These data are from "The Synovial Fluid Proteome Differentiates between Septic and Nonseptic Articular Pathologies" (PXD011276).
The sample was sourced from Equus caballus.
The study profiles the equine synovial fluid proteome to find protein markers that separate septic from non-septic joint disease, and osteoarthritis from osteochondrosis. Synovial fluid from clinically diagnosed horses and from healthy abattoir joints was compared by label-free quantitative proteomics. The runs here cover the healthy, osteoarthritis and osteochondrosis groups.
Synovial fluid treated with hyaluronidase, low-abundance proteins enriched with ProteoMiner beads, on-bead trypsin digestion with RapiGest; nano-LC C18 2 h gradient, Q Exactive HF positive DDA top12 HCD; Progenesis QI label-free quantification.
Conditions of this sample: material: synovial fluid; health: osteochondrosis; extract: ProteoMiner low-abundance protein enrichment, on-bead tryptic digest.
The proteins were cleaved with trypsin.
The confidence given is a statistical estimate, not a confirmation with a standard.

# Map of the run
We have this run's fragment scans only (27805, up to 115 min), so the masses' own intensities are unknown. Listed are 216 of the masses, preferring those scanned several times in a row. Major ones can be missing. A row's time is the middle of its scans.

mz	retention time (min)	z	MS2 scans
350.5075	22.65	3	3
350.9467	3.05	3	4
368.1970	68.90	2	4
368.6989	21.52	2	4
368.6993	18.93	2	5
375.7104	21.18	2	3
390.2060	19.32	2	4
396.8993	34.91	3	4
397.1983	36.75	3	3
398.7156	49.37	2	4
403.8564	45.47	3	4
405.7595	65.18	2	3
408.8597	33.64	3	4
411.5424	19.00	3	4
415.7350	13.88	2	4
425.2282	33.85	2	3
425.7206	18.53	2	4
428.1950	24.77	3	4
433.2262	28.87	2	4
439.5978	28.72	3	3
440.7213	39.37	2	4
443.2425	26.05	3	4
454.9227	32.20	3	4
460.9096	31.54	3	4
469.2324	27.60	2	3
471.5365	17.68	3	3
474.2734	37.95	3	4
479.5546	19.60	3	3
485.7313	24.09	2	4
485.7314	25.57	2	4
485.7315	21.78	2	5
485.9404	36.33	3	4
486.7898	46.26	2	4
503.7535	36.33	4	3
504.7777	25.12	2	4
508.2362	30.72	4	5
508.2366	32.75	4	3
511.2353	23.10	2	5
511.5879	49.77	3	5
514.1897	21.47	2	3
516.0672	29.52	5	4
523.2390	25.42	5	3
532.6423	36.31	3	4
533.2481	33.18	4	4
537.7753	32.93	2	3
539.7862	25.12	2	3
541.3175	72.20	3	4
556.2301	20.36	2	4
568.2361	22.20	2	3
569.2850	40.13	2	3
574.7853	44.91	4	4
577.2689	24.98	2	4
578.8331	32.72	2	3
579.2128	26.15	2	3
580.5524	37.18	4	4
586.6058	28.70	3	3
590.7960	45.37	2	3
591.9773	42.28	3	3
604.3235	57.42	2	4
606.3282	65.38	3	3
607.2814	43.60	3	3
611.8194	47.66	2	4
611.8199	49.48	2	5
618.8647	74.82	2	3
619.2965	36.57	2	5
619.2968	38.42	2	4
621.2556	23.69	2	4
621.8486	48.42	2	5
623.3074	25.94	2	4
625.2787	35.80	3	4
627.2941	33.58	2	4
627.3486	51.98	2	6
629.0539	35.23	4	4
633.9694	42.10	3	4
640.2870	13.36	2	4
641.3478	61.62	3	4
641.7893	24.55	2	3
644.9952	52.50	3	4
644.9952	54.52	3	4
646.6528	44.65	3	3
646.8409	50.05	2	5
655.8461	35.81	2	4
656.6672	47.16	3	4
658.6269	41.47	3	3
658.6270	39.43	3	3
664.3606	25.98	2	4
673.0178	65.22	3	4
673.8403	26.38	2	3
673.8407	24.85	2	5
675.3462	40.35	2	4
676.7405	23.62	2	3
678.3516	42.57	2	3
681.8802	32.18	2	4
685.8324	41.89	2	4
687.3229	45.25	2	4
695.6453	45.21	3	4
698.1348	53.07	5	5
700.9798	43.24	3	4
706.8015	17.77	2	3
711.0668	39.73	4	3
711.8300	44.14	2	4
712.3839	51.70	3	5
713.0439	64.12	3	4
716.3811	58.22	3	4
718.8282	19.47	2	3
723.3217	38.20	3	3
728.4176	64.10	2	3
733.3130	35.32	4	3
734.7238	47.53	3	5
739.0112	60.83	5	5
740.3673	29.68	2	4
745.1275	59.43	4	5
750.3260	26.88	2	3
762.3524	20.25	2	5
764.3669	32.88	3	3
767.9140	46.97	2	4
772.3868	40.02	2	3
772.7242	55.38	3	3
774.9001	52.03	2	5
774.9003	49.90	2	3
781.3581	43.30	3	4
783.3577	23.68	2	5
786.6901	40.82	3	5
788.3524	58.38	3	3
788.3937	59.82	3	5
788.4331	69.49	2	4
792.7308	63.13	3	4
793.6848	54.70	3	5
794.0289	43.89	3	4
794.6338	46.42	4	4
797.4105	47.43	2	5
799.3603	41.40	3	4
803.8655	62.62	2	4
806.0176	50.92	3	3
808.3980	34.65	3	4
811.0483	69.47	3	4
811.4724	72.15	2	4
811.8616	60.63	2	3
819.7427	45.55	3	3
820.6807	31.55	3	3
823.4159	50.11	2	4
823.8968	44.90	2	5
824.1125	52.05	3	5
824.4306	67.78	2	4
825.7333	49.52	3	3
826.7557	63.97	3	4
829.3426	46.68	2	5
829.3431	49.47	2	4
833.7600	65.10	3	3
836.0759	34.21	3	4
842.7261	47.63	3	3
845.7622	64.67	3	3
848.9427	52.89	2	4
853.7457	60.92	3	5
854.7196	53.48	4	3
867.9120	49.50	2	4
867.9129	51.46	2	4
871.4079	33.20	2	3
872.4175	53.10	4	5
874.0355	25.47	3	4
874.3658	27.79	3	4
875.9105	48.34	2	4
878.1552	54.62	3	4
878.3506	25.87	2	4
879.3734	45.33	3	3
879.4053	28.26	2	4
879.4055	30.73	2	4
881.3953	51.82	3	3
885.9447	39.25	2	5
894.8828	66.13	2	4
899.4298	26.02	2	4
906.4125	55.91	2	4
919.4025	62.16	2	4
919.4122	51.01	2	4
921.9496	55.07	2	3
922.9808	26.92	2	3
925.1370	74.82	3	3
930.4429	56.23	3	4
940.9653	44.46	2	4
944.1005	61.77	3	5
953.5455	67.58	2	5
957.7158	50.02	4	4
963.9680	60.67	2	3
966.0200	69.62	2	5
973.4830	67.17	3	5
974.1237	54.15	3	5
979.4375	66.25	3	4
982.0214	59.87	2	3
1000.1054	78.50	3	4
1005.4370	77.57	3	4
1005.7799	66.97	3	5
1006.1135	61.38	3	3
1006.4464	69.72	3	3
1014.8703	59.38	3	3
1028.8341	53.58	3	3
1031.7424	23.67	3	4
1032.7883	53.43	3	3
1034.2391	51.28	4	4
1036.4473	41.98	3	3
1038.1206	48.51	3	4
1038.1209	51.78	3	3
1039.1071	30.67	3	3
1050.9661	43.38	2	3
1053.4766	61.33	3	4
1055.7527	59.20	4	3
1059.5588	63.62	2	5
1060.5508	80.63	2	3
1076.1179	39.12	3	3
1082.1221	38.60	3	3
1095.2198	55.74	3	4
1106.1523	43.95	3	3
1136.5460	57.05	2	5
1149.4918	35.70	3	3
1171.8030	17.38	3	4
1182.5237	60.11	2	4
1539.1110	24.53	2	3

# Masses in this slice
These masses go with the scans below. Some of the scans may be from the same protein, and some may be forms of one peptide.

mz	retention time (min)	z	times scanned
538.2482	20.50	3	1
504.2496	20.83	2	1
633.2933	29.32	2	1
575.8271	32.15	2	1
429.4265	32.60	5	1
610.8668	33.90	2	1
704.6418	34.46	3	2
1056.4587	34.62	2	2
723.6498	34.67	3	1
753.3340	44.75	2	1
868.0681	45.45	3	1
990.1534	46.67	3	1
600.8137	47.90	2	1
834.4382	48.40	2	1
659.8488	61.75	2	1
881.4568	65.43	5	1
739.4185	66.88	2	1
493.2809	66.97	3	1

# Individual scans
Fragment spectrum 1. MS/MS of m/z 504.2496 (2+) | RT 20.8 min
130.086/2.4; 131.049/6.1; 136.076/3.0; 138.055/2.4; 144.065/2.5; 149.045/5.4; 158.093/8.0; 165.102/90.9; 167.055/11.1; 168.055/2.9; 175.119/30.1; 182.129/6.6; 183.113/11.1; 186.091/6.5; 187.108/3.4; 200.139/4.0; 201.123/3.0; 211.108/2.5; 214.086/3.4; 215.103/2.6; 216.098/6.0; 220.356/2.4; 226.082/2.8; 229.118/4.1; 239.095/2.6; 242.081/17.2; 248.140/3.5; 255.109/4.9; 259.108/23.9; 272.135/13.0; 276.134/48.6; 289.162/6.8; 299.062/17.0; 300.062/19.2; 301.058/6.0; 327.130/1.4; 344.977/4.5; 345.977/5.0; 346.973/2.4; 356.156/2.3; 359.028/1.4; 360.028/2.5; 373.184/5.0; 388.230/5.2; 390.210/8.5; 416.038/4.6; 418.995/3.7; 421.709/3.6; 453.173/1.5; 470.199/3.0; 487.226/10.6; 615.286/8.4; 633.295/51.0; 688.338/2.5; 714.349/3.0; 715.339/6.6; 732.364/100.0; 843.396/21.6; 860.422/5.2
Peptide call: FQVENTNR
Confidence: very strong
Protein: Alpha-2-macroglobulin (A2M, F6QAD8)
Labelled peaks:
732.364	y6
633.295	y5
276.134	b2
175.119	y1
259.108	b2-NH3
843.396	y7-NH3
272.135	y2-NH3
390.210	y3
615.286	y5-H2O
158.093	y1-NH3
289.162	y2
715.339	y6-NH3
216.098	internal NT
860.422	y7
373.184	y3-NH3
229.118	internal VE
421.709	y7-H2O²⁺
248.140	a2
714.349	y6-H2O
201.123	internal VE-CO
211.108	internal VE-H2O

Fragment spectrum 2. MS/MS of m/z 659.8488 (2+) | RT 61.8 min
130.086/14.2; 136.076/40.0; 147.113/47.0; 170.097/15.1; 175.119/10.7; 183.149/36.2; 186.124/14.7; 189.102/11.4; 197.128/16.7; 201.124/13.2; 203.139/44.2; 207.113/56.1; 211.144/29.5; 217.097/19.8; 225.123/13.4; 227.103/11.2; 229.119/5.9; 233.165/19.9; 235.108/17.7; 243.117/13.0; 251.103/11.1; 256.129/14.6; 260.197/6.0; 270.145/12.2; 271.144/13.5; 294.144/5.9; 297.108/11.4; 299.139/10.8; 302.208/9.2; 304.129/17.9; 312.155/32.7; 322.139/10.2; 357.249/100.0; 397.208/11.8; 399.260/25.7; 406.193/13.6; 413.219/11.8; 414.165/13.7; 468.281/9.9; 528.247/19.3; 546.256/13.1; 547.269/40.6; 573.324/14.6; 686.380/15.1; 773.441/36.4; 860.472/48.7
Peptide call: (-17.03)-QLSFSLSSEPIK
Confidence: very strong
Protein: Alpha-2-macroglobulin (A2M, F6QAD8)
Labelled peaks:
357.249	y3
207.113	b2-H2O
860.472	y8
147.113	y1
773.441	y7
183.149	internal PI-CO
312.155	b3
211.144	internal PI
217.097	internal SF-H2O
528.247	b5-H2O
304.129	internal SFS-H2O
235.108	internal SF
197.128	a2
573.324	y5
130.086	y1-NH3
225.123	b2
201.124	internal LS
546.256	b5
227.103	internal EP
322.139	internal SFS
468.281	y4-H2O
260.197	y2
294.144	b3-H2O

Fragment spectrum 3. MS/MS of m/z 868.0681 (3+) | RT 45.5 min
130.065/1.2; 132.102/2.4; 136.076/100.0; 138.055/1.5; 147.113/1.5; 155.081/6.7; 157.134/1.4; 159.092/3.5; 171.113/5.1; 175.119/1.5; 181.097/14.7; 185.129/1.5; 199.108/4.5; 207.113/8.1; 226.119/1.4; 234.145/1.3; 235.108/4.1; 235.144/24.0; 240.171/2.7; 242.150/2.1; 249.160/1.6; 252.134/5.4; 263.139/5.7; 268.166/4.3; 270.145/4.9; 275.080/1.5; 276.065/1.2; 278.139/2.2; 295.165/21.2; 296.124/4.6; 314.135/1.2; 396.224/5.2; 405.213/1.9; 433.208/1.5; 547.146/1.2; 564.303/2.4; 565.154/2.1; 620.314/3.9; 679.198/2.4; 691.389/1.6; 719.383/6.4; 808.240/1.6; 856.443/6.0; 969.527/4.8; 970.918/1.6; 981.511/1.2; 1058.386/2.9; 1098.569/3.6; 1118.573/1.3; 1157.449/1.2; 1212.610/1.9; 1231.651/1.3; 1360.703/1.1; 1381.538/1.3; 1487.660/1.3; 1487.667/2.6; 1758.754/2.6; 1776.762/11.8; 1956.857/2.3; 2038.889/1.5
Peptide call: VYPGIQSHVHIENC(+57.02)DSSDPTAYL
Confidence: strong
Protein: Leukocyte cell-derived chemotaxin-2 (LECT2, A0A3Q2HHG3)
Labelled peaks:
136.076	Y immonium
235.144	a2
295.165	y2
181.097	internal PT-H2O
207.113	internal AY-CO
155.081	internal PG
263.139	b2
252.134	internal PTA-H2O
396.224	internal PGIQ
171.113	internal GI
270.145	internal PTA
296.124	internal DPT-H2O
199.108	internal PT
268.166	internal PGI
235.108	internal AY
620.314	internal PGIQSH
564.303	y5
132.102	y1
242.150	internal IQ
2038.889	b18
275.080	internal NC(+57.02)
433.208	internal PTAY
1231.651	b11
1118.573	b10
981.511	b9
314.135	internal DPT
276.065	internal C(+57.02)D
1360.703	b12

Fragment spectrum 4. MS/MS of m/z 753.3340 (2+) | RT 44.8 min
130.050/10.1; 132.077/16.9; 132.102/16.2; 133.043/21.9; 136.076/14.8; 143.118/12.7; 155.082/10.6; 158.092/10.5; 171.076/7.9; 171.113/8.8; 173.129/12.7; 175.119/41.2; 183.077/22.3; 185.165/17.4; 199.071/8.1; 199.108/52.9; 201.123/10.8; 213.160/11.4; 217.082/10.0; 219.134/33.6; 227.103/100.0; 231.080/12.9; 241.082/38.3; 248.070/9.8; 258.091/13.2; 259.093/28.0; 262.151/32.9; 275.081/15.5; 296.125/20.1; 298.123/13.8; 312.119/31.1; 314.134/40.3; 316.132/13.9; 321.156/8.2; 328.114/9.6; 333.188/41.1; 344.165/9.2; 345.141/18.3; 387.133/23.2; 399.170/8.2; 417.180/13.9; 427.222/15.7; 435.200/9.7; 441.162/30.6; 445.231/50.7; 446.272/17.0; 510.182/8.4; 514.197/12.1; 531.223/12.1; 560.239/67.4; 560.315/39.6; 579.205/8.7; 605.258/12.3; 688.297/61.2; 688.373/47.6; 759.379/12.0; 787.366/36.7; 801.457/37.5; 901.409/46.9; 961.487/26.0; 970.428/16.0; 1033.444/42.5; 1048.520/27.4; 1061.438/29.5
Peptide call: M(+15.99)TITD(-18.01)QVNC(+57.02)PESL
Confidence: moderate
Alternatives: M(+15.99)T(-18.01)ITDQVNC(+57.02)PESL, very weak; M(+15.99)TIT(-18.01)DQVNC(+57.02)PESL, very weak
Positional isomers that this scan does not fully resolve.
Protein: Apolipoprotein D (APOD, A0A9L0SZP4)
Labelled peaks, assuming the first:
560.239	b5
688.297	b6
445.231	y4
901.409	b8
1033.444	a9
314.134	internal PES
787.366	b7
219.134	y2
1061.438	b9
387.133	internal C(+57.02)PE
133.043	C(cam) immonium
296.125	internal PES-H2O
132.102	y1
427.222	y4-H2O
231.080	b2-H2O
605.258	y5
201.123	y2-H2O
344.165	b3-H2O

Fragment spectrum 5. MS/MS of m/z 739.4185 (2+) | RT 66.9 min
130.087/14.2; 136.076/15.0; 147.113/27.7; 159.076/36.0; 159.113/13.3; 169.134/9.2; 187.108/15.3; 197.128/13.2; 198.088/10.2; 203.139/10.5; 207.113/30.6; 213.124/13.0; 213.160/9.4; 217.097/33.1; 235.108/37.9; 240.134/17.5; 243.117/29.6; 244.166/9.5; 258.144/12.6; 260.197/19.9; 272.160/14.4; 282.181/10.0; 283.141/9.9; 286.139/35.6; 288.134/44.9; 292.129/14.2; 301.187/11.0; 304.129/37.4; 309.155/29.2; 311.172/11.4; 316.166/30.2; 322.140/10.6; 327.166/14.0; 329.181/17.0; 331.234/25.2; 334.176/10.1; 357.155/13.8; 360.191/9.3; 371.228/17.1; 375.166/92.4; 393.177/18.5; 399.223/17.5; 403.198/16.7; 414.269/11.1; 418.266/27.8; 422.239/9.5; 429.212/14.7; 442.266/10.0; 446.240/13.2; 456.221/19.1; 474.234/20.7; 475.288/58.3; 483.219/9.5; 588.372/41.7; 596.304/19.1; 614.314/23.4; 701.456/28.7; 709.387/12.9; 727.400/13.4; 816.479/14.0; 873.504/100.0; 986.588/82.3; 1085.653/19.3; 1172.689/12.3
Peptide call: ASFSVLGDILGSAIK
Confidence: very strong
Protein: Alpha-2-macroglobulin (A2M, F6QAD8)
Labelled peaks:
873.504	y9
375.166	b4-H2O
986.588	y10
475.288	y5
288.134	b3-H2O
588.372	y6
235.108	internal SF
304.129	internal SFS-H2O
159.076	b2
286.139	internal LGD
217.097	internal SF-H2O
207.113	internal SF-CO
316.166	internal FSV-H2O
701.456	y7
418.266	y4
147.113	y1
331.234	y3
474.234	b5-H2O
260.197	y2
1085.653	y11
393.177	b4
399.223	internal LGDI
240.134	internal LGS-H2O
371.228	internal ILGS
329.181	internal LGSA
187.108	internal SV
272.160	internal SAI
130.087	y1-NH3
816.479	y8
159.113	internal SV-CO
258.144	internal LGS
1172.689	y12
322.140	internal SFS
334.176	internal FSV
213.160	internal VL

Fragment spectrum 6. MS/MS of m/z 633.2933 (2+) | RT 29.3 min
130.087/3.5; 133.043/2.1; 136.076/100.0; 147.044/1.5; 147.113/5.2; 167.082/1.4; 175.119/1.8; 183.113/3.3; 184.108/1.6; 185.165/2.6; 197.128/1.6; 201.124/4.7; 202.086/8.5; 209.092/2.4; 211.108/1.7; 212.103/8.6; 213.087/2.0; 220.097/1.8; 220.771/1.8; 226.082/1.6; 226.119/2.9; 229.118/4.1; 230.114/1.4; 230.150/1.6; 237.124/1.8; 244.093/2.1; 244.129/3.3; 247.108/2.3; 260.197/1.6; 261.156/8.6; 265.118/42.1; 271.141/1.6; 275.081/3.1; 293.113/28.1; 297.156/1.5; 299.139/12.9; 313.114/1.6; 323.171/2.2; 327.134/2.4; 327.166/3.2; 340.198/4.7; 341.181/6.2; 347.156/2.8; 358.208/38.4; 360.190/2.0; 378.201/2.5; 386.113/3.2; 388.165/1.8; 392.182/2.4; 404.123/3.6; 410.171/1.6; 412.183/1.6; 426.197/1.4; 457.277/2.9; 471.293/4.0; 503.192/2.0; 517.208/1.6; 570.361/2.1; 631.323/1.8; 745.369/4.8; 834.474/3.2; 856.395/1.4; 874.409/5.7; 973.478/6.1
Peptide call: YEVENC(+57.02)LPNK
Confidence: very strong
Protein: Alpha-2-macroglobulin (A2M, F6QAD8)
Labelled peaks:
136.076	Y immonium
265.118	a2
358.208	y3
293.113	b2
261.156	y2
212.103	internal PN
341.181	y3-NH3
973.478	y8
874.409	y7
147.113	y1
745.369	y6
340.198	y3-H2O
201.124	internal EV-CO
229.118	internal EV
471.293	y4
404.123	internal ENC(+57.02)
130.087	y1-NH3
244.129	y2-NH3
386.113	internal ENC(+57.02)-H2O
275.081	internal NC(+57.02)
392.182	b3
133.043	C(cam) immonium
244.093	internal EN
503.192	internal VENC(+57.02)
631.323	y5
388.165	internal NC(+57.02)L
211.108	internal EV-H2O
226.082	internal EN-H2O
184.108	internal PN-CO
517.208	internal ENC(+57.02)L
856.395	y7-H2O

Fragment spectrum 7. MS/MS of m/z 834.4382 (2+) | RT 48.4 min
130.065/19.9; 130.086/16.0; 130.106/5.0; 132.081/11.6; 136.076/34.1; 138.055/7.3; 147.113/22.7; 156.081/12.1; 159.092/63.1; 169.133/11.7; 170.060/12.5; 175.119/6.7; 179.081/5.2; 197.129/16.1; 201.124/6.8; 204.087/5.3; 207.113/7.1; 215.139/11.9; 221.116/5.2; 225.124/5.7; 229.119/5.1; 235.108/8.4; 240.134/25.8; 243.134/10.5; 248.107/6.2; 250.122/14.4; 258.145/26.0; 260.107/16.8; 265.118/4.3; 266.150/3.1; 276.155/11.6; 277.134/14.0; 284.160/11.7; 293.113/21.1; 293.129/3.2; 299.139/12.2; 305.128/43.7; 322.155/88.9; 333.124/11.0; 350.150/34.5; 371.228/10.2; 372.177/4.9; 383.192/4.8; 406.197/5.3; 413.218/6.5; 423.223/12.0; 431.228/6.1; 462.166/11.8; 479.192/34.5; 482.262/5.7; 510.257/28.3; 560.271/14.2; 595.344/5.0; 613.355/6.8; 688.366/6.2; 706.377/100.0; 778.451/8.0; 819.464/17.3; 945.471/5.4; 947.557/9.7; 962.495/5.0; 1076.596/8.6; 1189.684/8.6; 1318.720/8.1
Peptide call: WYEIEKIPVSFEK
Confidence: very strong
Protein: Apolipoprotein D (APOD, A0A9L0SZP4)
Labelled peaks:
706.377	y6
322.155	a2
159.092	W immonium
350.150	b2
479.192	b3
136.076	Y immonium
510.257	y4
258.145	y2-H2O
147.113	y1
293.113	internal YE
819.464	y7
197.129	internal PV
130.086	y1-NH3
560.271	internal PVSFE
423.223	y3
215.139	internal EI-CO
169.133	internal PV-CO
284.160	internal PVS
276.155	y2
243.134	internal EI
371.228	internal IEK
947.557	y8
1189.684	y10
1076.596	y9
235.108	internal SF
1318.720	y11
207.113	internal SF-CO
688.366	y6-H2O
431.228	internal PVSF
225.124	internal EI-H2O
945.471	b7-NH3
406.197	y3-NH3
962.495	b7
595.344	y10²⁺
372.177	internal EIE
265.118	internal YE-CO
266.150	internal PVS-H2O

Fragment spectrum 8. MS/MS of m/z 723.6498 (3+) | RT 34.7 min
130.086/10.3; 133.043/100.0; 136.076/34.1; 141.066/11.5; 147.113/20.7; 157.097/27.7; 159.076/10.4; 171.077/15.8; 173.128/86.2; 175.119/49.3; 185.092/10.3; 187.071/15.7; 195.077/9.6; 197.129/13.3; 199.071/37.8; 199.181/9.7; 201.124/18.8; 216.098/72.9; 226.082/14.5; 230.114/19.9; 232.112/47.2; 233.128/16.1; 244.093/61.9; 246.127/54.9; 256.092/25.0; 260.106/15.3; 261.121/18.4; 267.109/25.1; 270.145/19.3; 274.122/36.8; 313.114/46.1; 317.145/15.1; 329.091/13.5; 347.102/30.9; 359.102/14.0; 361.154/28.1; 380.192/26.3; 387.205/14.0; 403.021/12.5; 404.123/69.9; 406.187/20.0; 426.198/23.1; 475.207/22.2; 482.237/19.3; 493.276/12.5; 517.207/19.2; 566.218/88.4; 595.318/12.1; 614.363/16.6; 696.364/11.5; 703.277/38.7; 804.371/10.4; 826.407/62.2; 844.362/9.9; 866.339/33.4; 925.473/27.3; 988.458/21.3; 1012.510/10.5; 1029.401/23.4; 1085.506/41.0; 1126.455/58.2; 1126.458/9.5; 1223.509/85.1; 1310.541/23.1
Peptide call: (+57.02)-GEC(+57.02)LITQSPPYYHC(+57.02)AC(+57.02)R
Confidence: moderate
Protein: Hyaluronan binding protein 2 (HABP2, F6VZ73), if the peptide is right
Labelled peaks:
133.043	C(cam) immonium
566.218	y4
1223.509	y9
216.098	a2
404.123	b3
244.093	b2
1126.455	y8
175.119	y1
703.277	y5
136.076	Y immonium
866.339	y6
1029.401	y7
1310.541	y10
406.187	y3
517.207	b4
317.145	internal TQS
226.082	b2-H2O
387.205	internal C(+57.02)LI

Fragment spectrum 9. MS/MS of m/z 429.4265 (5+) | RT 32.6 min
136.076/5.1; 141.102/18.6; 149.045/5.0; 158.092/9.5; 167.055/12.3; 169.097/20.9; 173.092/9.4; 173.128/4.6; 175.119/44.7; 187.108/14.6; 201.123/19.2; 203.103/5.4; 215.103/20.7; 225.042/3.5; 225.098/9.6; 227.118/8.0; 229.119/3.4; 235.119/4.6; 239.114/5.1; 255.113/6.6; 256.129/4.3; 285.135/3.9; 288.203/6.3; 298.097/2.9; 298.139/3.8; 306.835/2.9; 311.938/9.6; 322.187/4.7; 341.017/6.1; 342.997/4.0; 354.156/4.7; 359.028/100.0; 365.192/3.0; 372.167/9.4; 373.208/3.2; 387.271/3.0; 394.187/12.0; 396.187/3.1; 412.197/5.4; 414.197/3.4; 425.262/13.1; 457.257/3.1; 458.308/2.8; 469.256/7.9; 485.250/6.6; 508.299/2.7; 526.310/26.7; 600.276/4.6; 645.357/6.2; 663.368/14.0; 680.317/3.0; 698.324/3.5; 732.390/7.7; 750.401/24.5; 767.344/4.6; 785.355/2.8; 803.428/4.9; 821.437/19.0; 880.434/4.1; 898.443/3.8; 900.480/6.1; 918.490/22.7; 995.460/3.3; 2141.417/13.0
Peptide call: VDLSFHPTQSLPASHTHLR
Confidence: very strong
Protein: Alpha-2-macroglobulin (A2M, F6QAD8)
Labelled peaks:
175.119	y1
526.310	y4
750.401	y6
918.490	y8
215.103	b2
821.437	y7
187.108	a2
663.368	y5
425.262	y3
158.092	y1-NH3
372.167	internal SFH
732.390	y6-H2O
485.250	internal LSFH
288.203	y2
645.357	y5-H2O
900.480	y8-H2O
803.428	y7-H2O
354.156	internal SFH-H2O
256.129	internal PAS
414.197	internal PTQS
306.835	y8³⁺
508.299	y4-H2O

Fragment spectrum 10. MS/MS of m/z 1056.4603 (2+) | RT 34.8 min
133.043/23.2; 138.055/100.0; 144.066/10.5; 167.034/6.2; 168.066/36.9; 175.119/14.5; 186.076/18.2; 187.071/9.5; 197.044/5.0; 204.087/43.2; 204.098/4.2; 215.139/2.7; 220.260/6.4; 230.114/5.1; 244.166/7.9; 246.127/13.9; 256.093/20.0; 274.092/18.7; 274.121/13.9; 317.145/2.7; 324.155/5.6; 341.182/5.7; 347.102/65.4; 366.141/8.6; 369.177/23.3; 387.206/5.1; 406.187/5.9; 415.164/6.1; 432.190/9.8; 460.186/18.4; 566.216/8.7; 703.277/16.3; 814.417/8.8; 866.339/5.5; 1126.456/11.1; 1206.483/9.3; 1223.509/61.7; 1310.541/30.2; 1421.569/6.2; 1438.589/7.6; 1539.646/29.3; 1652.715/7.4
Peptide call: GEC(+57.02)LITQSPPYYHC(+57.02)AC(+57.02)R
Confidence: very strong
Protein: Hyaluronan binding protein 2 (HABP2, F6VZ73)
Labelled peaks:
347.102	b3
1223.509	y9
1310.541	y10
1539.646	y12
133.043	C(cam) immonium
460.186	b4
703.277	y5
175.119	y1
274.121	internal C(+57.02)L
246.127	internal C(+57.02)L-CO
1126.456	y8
432.190	a4
187.071	b2
1206.483	y9-NH3
566.216	y4
1438.589	y11
1421.569	y11-NH3
406.187	y3
866.339	y6
230.114	internal TQ
387.206	internal C(+57.02)LI
317.145	internal TQS
215.139	internal IT

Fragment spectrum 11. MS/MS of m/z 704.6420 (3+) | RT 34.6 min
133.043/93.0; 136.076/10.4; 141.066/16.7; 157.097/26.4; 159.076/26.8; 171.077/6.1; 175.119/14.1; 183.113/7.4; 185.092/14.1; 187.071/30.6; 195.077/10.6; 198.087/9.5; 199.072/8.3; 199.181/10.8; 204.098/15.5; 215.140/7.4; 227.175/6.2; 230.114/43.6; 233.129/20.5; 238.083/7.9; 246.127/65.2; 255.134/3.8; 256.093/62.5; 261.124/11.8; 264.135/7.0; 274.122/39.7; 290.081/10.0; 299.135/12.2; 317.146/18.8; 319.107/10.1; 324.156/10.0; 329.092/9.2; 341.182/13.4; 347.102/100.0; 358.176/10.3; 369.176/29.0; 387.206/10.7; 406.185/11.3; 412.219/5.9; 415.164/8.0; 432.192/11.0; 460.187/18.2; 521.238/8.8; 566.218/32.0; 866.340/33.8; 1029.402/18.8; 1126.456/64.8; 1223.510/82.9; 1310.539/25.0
The same neutral mass as scan 10, at another charge and at about the same time. The peaks in common include that scan's b4, y1, y3, y4, y6, y8, y9 and y10.
Peptide call: GEC(+57.02)LITQSPPYYHC(+57.02)AC(+57.02)R
Confidence: very strong
Protein: Hyaluronan binding protein 2 (HABP2, F6VZ73)
Labelled peaks:
347.102	b3
133.043	C(cam) immonium
1223.510	y9
246.127	internal C(+57.02)L-CO
1126.456	y8
230.114	internal TQ
274.122	internal C(+57.02)L
866.340	y6
566.218	y4
187.071	b2
159.076	a2
157.097	internal SP-CO
1310.539	y10
233.129	internal PY-CO
317.146	internal TQS
1029.402	y7
460.187	b4
185.092	internal SP
175.119	y1
299.135	internal TQS-H2O
261.124	internal PY
406.185	y3
432.192	a4
199.181	internal LI-CO
387.206	internal C(+57.02)LI
136.076	Y immonium
358.176	internal PPY
319.107	a3
290.081	internal EC(+57.02)
329.092	b3-H2O
521.238	internal PPYY
215.140	internal IT
227.175	internal LI

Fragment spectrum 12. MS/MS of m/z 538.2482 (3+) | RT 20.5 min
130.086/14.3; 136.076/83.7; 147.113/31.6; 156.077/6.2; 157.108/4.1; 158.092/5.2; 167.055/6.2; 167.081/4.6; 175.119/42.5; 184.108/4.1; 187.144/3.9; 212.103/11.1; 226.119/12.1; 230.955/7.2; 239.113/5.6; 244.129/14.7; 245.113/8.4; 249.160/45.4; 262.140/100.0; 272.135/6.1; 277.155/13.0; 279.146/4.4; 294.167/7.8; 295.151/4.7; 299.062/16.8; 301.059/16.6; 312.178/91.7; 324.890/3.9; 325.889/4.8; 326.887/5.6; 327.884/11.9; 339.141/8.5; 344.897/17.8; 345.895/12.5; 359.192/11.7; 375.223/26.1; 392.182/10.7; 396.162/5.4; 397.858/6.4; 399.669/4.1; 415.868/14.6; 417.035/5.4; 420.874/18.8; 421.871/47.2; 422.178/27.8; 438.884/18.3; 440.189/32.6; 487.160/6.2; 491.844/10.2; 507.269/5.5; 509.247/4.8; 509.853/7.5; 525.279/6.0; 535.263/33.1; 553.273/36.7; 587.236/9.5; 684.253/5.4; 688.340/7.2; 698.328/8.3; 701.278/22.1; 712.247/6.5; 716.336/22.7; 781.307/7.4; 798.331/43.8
Peptide call: (+57.02)-GSHTLYVPNC(+57.02)DHR
Confidence: weak
Alternatives: GSH(+57.02)TLYVPNC(+57.02)DHR, very weak
Positional isomers that this scan does not fully resolve.
Protein: Insulin-like growth factor-binding protein 6 (IGFBP6, A0A9L0RQ35), if the peptide is right
Labelled peaks, assuming the first:
312.178	y2
136.076	Y immonium
249.160	internal LY-CO
798.331	y6
175.119	y1
553.273	b5
535.263	b5-H2O
440.189	b4
422.178	b4-H2O
716.336	b6
701.278	y5
277.155	internal LY
212.103	internal PN
587.236	y4
339.141	b3
698.328	b6-H2O
294.167	y2-H2O
781.307	y6-NH3
688.340	a6
487.160	internal PNC(+57.02)D
525.279	a5
239.113	internal HT
684.253	y5-NH3
158.092	y1-NH3
295.151	y2-NH3
399.669	y6²⁺
184.108	internal PN-CO
157.108	y1-H2O

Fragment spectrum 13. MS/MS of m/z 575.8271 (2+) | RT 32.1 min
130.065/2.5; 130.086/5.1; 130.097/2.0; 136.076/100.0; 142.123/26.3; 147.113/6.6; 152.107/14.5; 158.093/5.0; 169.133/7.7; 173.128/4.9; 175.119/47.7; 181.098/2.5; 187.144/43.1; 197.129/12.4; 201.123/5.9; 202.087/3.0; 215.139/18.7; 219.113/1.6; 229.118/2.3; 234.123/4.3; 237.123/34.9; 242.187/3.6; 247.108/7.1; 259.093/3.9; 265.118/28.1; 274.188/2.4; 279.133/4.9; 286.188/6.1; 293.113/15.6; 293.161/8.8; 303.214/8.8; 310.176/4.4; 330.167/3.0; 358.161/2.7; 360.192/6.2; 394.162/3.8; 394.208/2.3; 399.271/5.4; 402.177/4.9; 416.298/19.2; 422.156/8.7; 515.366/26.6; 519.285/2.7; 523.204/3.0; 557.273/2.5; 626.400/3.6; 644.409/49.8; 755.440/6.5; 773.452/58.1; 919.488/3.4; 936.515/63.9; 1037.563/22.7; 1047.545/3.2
Peptide call: LTYEEVLKR
Confidence: very strong
Protein: Inter-alpha-trypsin inhibitor heavy chain H1 (ITIH1, A0A9L0S1S1)
Labelled peaks:
136.076	Y immonium
936.515	y7
773.452	y6
644.409	y5
175.119	y1
187.144	a2
237.123	internal TY-CO
265.118	internal TY
515.366	y4
1037.563	y8
416.298	y3
215.139	b2
293.113	internal YE
197.129	b2-H2O
303.214	y2
422.156	internal YEE
247.108	internal TY-H2O
755.440	y6-H2O
360.192	b3-H2O
286.188	y2-NH3
201.123	internal EV-CO
399.271	y3-NH3
158.093	y1-NH3
259.093	internal EE
394.162	internal TYE
626.400	y5-H2O
242.187	internal LK
919.488	y7-NH3
523.204	internal TYEE
519.285	y8²⁺
358.161	internal EEV
229.118	internal EV

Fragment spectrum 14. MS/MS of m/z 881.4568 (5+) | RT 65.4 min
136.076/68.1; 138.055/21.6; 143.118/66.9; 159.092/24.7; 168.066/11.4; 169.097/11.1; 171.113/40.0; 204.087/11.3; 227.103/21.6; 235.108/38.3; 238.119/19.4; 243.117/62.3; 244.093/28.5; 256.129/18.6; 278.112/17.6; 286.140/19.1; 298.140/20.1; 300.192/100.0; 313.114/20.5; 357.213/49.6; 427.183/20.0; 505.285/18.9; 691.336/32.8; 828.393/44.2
Peptide call: AVDQSVLLMKPEAELSPASVYNLLPAKDFADFIHSSNQQK at M+2
Confidence: weak
Protein: Alpha-2-macroglobulin (A2M, F6QAD8), if the peptide is right
Labelled peaks:
300.192	internal SVL
136.076	Y immonium
143.118	a2
828.393	y7
171.113	b2
691.336	y6
298.140	internal PEA
427.183	internal PEAE
238.119	internal SPA-H2O
286.140	b3
256.129	internal SPA

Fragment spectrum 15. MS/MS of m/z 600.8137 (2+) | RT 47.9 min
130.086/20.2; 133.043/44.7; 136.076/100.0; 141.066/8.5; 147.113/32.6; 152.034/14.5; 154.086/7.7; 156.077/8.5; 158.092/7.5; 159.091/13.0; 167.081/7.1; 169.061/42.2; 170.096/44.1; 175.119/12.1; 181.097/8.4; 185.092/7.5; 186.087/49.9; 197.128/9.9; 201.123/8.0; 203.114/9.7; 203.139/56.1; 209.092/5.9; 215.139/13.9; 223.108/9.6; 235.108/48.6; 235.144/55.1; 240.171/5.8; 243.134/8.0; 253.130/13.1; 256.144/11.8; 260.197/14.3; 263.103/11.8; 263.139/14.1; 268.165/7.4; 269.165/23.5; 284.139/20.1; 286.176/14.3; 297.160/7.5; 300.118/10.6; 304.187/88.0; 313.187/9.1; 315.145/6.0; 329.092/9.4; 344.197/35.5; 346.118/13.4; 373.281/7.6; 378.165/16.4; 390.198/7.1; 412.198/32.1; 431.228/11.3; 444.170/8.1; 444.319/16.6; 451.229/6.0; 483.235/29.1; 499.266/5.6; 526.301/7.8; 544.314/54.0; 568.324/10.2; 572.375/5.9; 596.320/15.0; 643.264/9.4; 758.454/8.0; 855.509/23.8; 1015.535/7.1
Peptide call: GQC(+57.02)PWQALLK
Confidence: very strong
Protein: Coagulation factor VII (F7, F7ABW7)
Labelled peaks:
186.087	b2
133.043	C(cam) immonium
169.061	b2-NH3
147.113	y1
412.198	internal PWQ
483.235	internal PWQA
855.509	y7
130.086	y1-NH3
444.319	y4
596.320	internal PWQAL
260.197	y2
346.118	b3
159.091	W immonium
329.092	b3-NH3
313.187	internal QAL
444.170	internal C(+57.02)PW
758.454	y6
373.281	y3
158.092	a2
1015.535	y8
572.375	y5
499.266	internal WQAL

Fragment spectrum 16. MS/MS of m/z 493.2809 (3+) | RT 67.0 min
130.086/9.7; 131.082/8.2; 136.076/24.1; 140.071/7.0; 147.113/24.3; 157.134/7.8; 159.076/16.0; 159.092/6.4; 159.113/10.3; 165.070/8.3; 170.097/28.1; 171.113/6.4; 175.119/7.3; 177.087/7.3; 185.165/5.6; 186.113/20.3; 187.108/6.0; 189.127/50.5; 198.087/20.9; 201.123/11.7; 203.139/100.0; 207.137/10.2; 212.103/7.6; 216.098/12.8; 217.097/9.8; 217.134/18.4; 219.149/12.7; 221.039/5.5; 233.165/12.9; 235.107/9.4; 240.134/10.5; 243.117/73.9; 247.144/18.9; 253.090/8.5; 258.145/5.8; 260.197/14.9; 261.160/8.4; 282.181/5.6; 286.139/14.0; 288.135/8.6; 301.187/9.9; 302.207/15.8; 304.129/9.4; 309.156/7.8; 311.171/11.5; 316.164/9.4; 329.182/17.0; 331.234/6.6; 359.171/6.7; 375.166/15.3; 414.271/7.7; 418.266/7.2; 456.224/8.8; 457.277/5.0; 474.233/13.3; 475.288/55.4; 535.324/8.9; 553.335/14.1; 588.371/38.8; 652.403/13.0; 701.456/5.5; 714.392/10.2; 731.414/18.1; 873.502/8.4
Same neutral mass as scan 5, at another charge and at about the same time. Shared peaks include scan 5's y1, y2, y3, y4, y5, y6, y7 and y9.
Peptide call: ASFSVLGDILGSAIK
Confidence: very strong
Protein: Alpha-2-macroglobulin (A2M, F6QAD8)
Labelled peaks:
475.288	y5
588.371	y6
147.113	y1
198.087	internal GSA-H2O
329.182	internal LGSA
159.076	b2
375.166	b4-H2O
260.197	y2
286.139	internal LGD
474.233	b5-H2O
216.098	internal GSA
201.123	y4-NH3²⁺
240.134	internal LGS-H2O
130.086	y1-NH3
288.135	b3-H2O
873.502	y9
131.082	a2
418.266	y4
331.234	y3
258.145	internal LGS
701.456	y7
457.277	y5-H2O

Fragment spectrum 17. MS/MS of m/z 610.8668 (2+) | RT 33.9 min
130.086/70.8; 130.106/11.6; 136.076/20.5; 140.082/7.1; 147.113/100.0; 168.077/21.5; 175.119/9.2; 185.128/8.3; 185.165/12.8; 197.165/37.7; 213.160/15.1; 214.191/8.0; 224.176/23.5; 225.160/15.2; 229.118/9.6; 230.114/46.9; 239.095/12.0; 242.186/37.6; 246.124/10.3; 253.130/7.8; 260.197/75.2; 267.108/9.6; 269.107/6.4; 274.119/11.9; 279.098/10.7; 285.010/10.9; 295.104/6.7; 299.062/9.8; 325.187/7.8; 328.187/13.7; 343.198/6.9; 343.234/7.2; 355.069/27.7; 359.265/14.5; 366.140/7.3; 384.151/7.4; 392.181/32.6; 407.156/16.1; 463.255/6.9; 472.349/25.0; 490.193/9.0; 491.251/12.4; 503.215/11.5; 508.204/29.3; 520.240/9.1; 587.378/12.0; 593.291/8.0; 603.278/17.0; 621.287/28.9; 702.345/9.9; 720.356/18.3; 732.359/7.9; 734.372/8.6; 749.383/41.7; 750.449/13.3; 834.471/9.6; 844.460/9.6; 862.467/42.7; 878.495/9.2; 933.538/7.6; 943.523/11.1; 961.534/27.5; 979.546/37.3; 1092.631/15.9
Peptide call: KLTQYDLVIK
Confidence: very strong
Protein: Inter-alpha-trypsin inhibitor heavy chain H1 (ITIH1, A0A9L0S1S1)
Labelled peaks:
147.113	y1
260.197	y2
130.086	y1-NH3
230.114	internal TQ
862.467	b7
749.383	b6
242.186	b2
979.546	y8
392.181	internal YDL
508.204	internal TQYD
961.534	b8
472.349	y4
224.176	b2-H2O
136.076	Y immonium
407.156	internal QYD
1092.631	y9
225.160	b2-NH3
213.160	internal LV
359.265	y3
328.187	internal DLV
185.165	internal LV-CO
491.251	internal YDLV
587.378	y5
943.523	b8-H2O
279.098	internal YD
834.471	a7
229.118	internal DL
844.460	b7-H2O
878.495	y7
520.240	internal QYDL
214.191	a2
732.359	b6-NH3
325.187	internal LTQ-H2O
933.538	a8
343.234	b3
343.198	internal LTQ

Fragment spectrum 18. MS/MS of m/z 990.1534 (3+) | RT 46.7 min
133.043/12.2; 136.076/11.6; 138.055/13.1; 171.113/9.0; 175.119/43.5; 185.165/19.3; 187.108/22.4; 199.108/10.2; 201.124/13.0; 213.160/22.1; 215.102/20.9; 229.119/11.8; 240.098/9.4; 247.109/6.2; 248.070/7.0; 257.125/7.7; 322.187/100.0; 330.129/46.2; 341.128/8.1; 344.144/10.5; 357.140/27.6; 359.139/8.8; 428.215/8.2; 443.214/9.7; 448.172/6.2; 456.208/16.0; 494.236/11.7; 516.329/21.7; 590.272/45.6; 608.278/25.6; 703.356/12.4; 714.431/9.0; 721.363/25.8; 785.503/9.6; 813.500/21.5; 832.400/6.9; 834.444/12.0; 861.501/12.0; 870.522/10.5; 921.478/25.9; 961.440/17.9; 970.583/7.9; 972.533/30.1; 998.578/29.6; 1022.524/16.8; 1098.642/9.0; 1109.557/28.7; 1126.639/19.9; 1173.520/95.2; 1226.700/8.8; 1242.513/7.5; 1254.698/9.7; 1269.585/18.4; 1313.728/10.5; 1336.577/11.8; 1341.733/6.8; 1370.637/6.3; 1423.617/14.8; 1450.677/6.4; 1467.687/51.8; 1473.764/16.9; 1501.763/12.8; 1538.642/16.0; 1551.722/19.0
Peptide call: VLFRPTVGQQQSC(+57.02)PTC(+57.02)STSLLNGDFR
Confidence: very strong
Protein: Inter-alpha-trypsin inhibitor heavy chain H1 (ITIH1, A0A9L0S1S1)
Labelled peaks:
322.187	y2
1467.687	y13
590.272	y5-H2O
175.119	y1
998.578	b9
1109.557	y10
921.478	y8
721.363	y6
608.278	y5
213.160	b2
516.329	b4
813.500	b7
1126.639	b10
185.165	a2
1269.585	y11
1473.764	a13
1022.524	y9
201.124	internal TV
1501.763	b13
703.356	y6-H2O
133.043	C(cam) immonium
834.444	y7
494.236	y4
870.522	b8
1313.728	a12
199.108	internal PT
1254.698	b11
785.503	a7
714.431	b6
171.113	internal PT-CO
1098.642	a10
1226.700	a11
359.139	internal C(+57.02)PT
341.128	internal C(+57.02)PT-H2O
970.583	a9
257.125	internal QQ
248.070	internal SC(+57.02)
1341.733	b12
1450.677	y13-NH3
1370.637	y12

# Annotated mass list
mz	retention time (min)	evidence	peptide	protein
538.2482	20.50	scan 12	(+57.02)-GSHTLYVPNC(+57.02)DHR (uncertain)	IGFBP6, if the peptide is right
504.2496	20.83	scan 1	FQVENTNR	A2M
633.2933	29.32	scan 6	YEVENC(+57.02)LPNK	A2M
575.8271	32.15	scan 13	LTYEEVLKR	ITIH1
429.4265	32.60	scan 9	VDLSFHPTQSLPASHTHLR	A2M
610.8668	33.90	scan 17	KLTQYDLVIK	ITIH1
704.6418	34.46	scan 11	GEC(+57.02)LITQSPPYYHC(+57.02)AC(+57.02)R	HABP2
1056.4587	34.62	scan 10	GEC(+57.02)LITQSPPYYHC(+57.02)AC(+57.02)R	HABP2
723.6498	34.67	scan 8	(+57.02)-GEC(+57.02)LITQSPPYYHC(+57.02)AC(+57.02)R (uncertain)	HABP2, if the peptide is right
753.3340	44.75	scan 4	M(+15.99)TITD(-18.01)QVNC(+57.02)PESL (site uncertain)	APOD
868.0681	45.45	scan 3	VYPGIQSHVHIENC(+57.02)DSSDPTAYL	LECT2
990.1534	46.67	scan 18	VLFRPTVGQQQSC(+57.02)PTC(+57.02)STSLLNGDFR	ITIH1
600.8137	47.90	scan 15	GQC(+57.02)PWQALLK	Coagulation factor VII (F7ABW7)
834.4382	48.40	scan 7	WYEIEKIPVSFEK	APOD
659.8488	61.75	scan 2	(-17.03)-QLSFSLSSEPIK	A2M
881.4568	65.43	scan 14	AVDQSVLLMKPEAELSPASVYNLLPAKDFADFIHSSNQQK at M+2 (uncertain)	A2M, if the peptide is right
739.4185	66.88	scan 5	ASFSVLGDILGSAIK	A2M
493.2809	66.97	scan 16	ASFSVLGDILGSAIK	A2M

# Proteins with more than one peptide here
- Scans 1, 2, 5, 6, 9 and 16: 5 peptides of Alpha-2-macroglobulin (A2M, F6QAD8). These scans cover residues 189-200, 560-588, 941-955 and 1285-1292 of its 1467 residues. Scan 14 may belong here too.
- Scans 4 and 7: 2 peptides of Apolipoprotein D (APOD, A0A9L0SZP4). These scans cover residues 144-156 and 275-287 of its 287 residues.
- Scans 13, 17 and 18: 3 peptides of Inter-alpha-trypsin inhibitor heavy chain H1 (ITIH1, A0A9L0S1S1). These scans cover residues 161-179 and 231-256 of its 908 residues.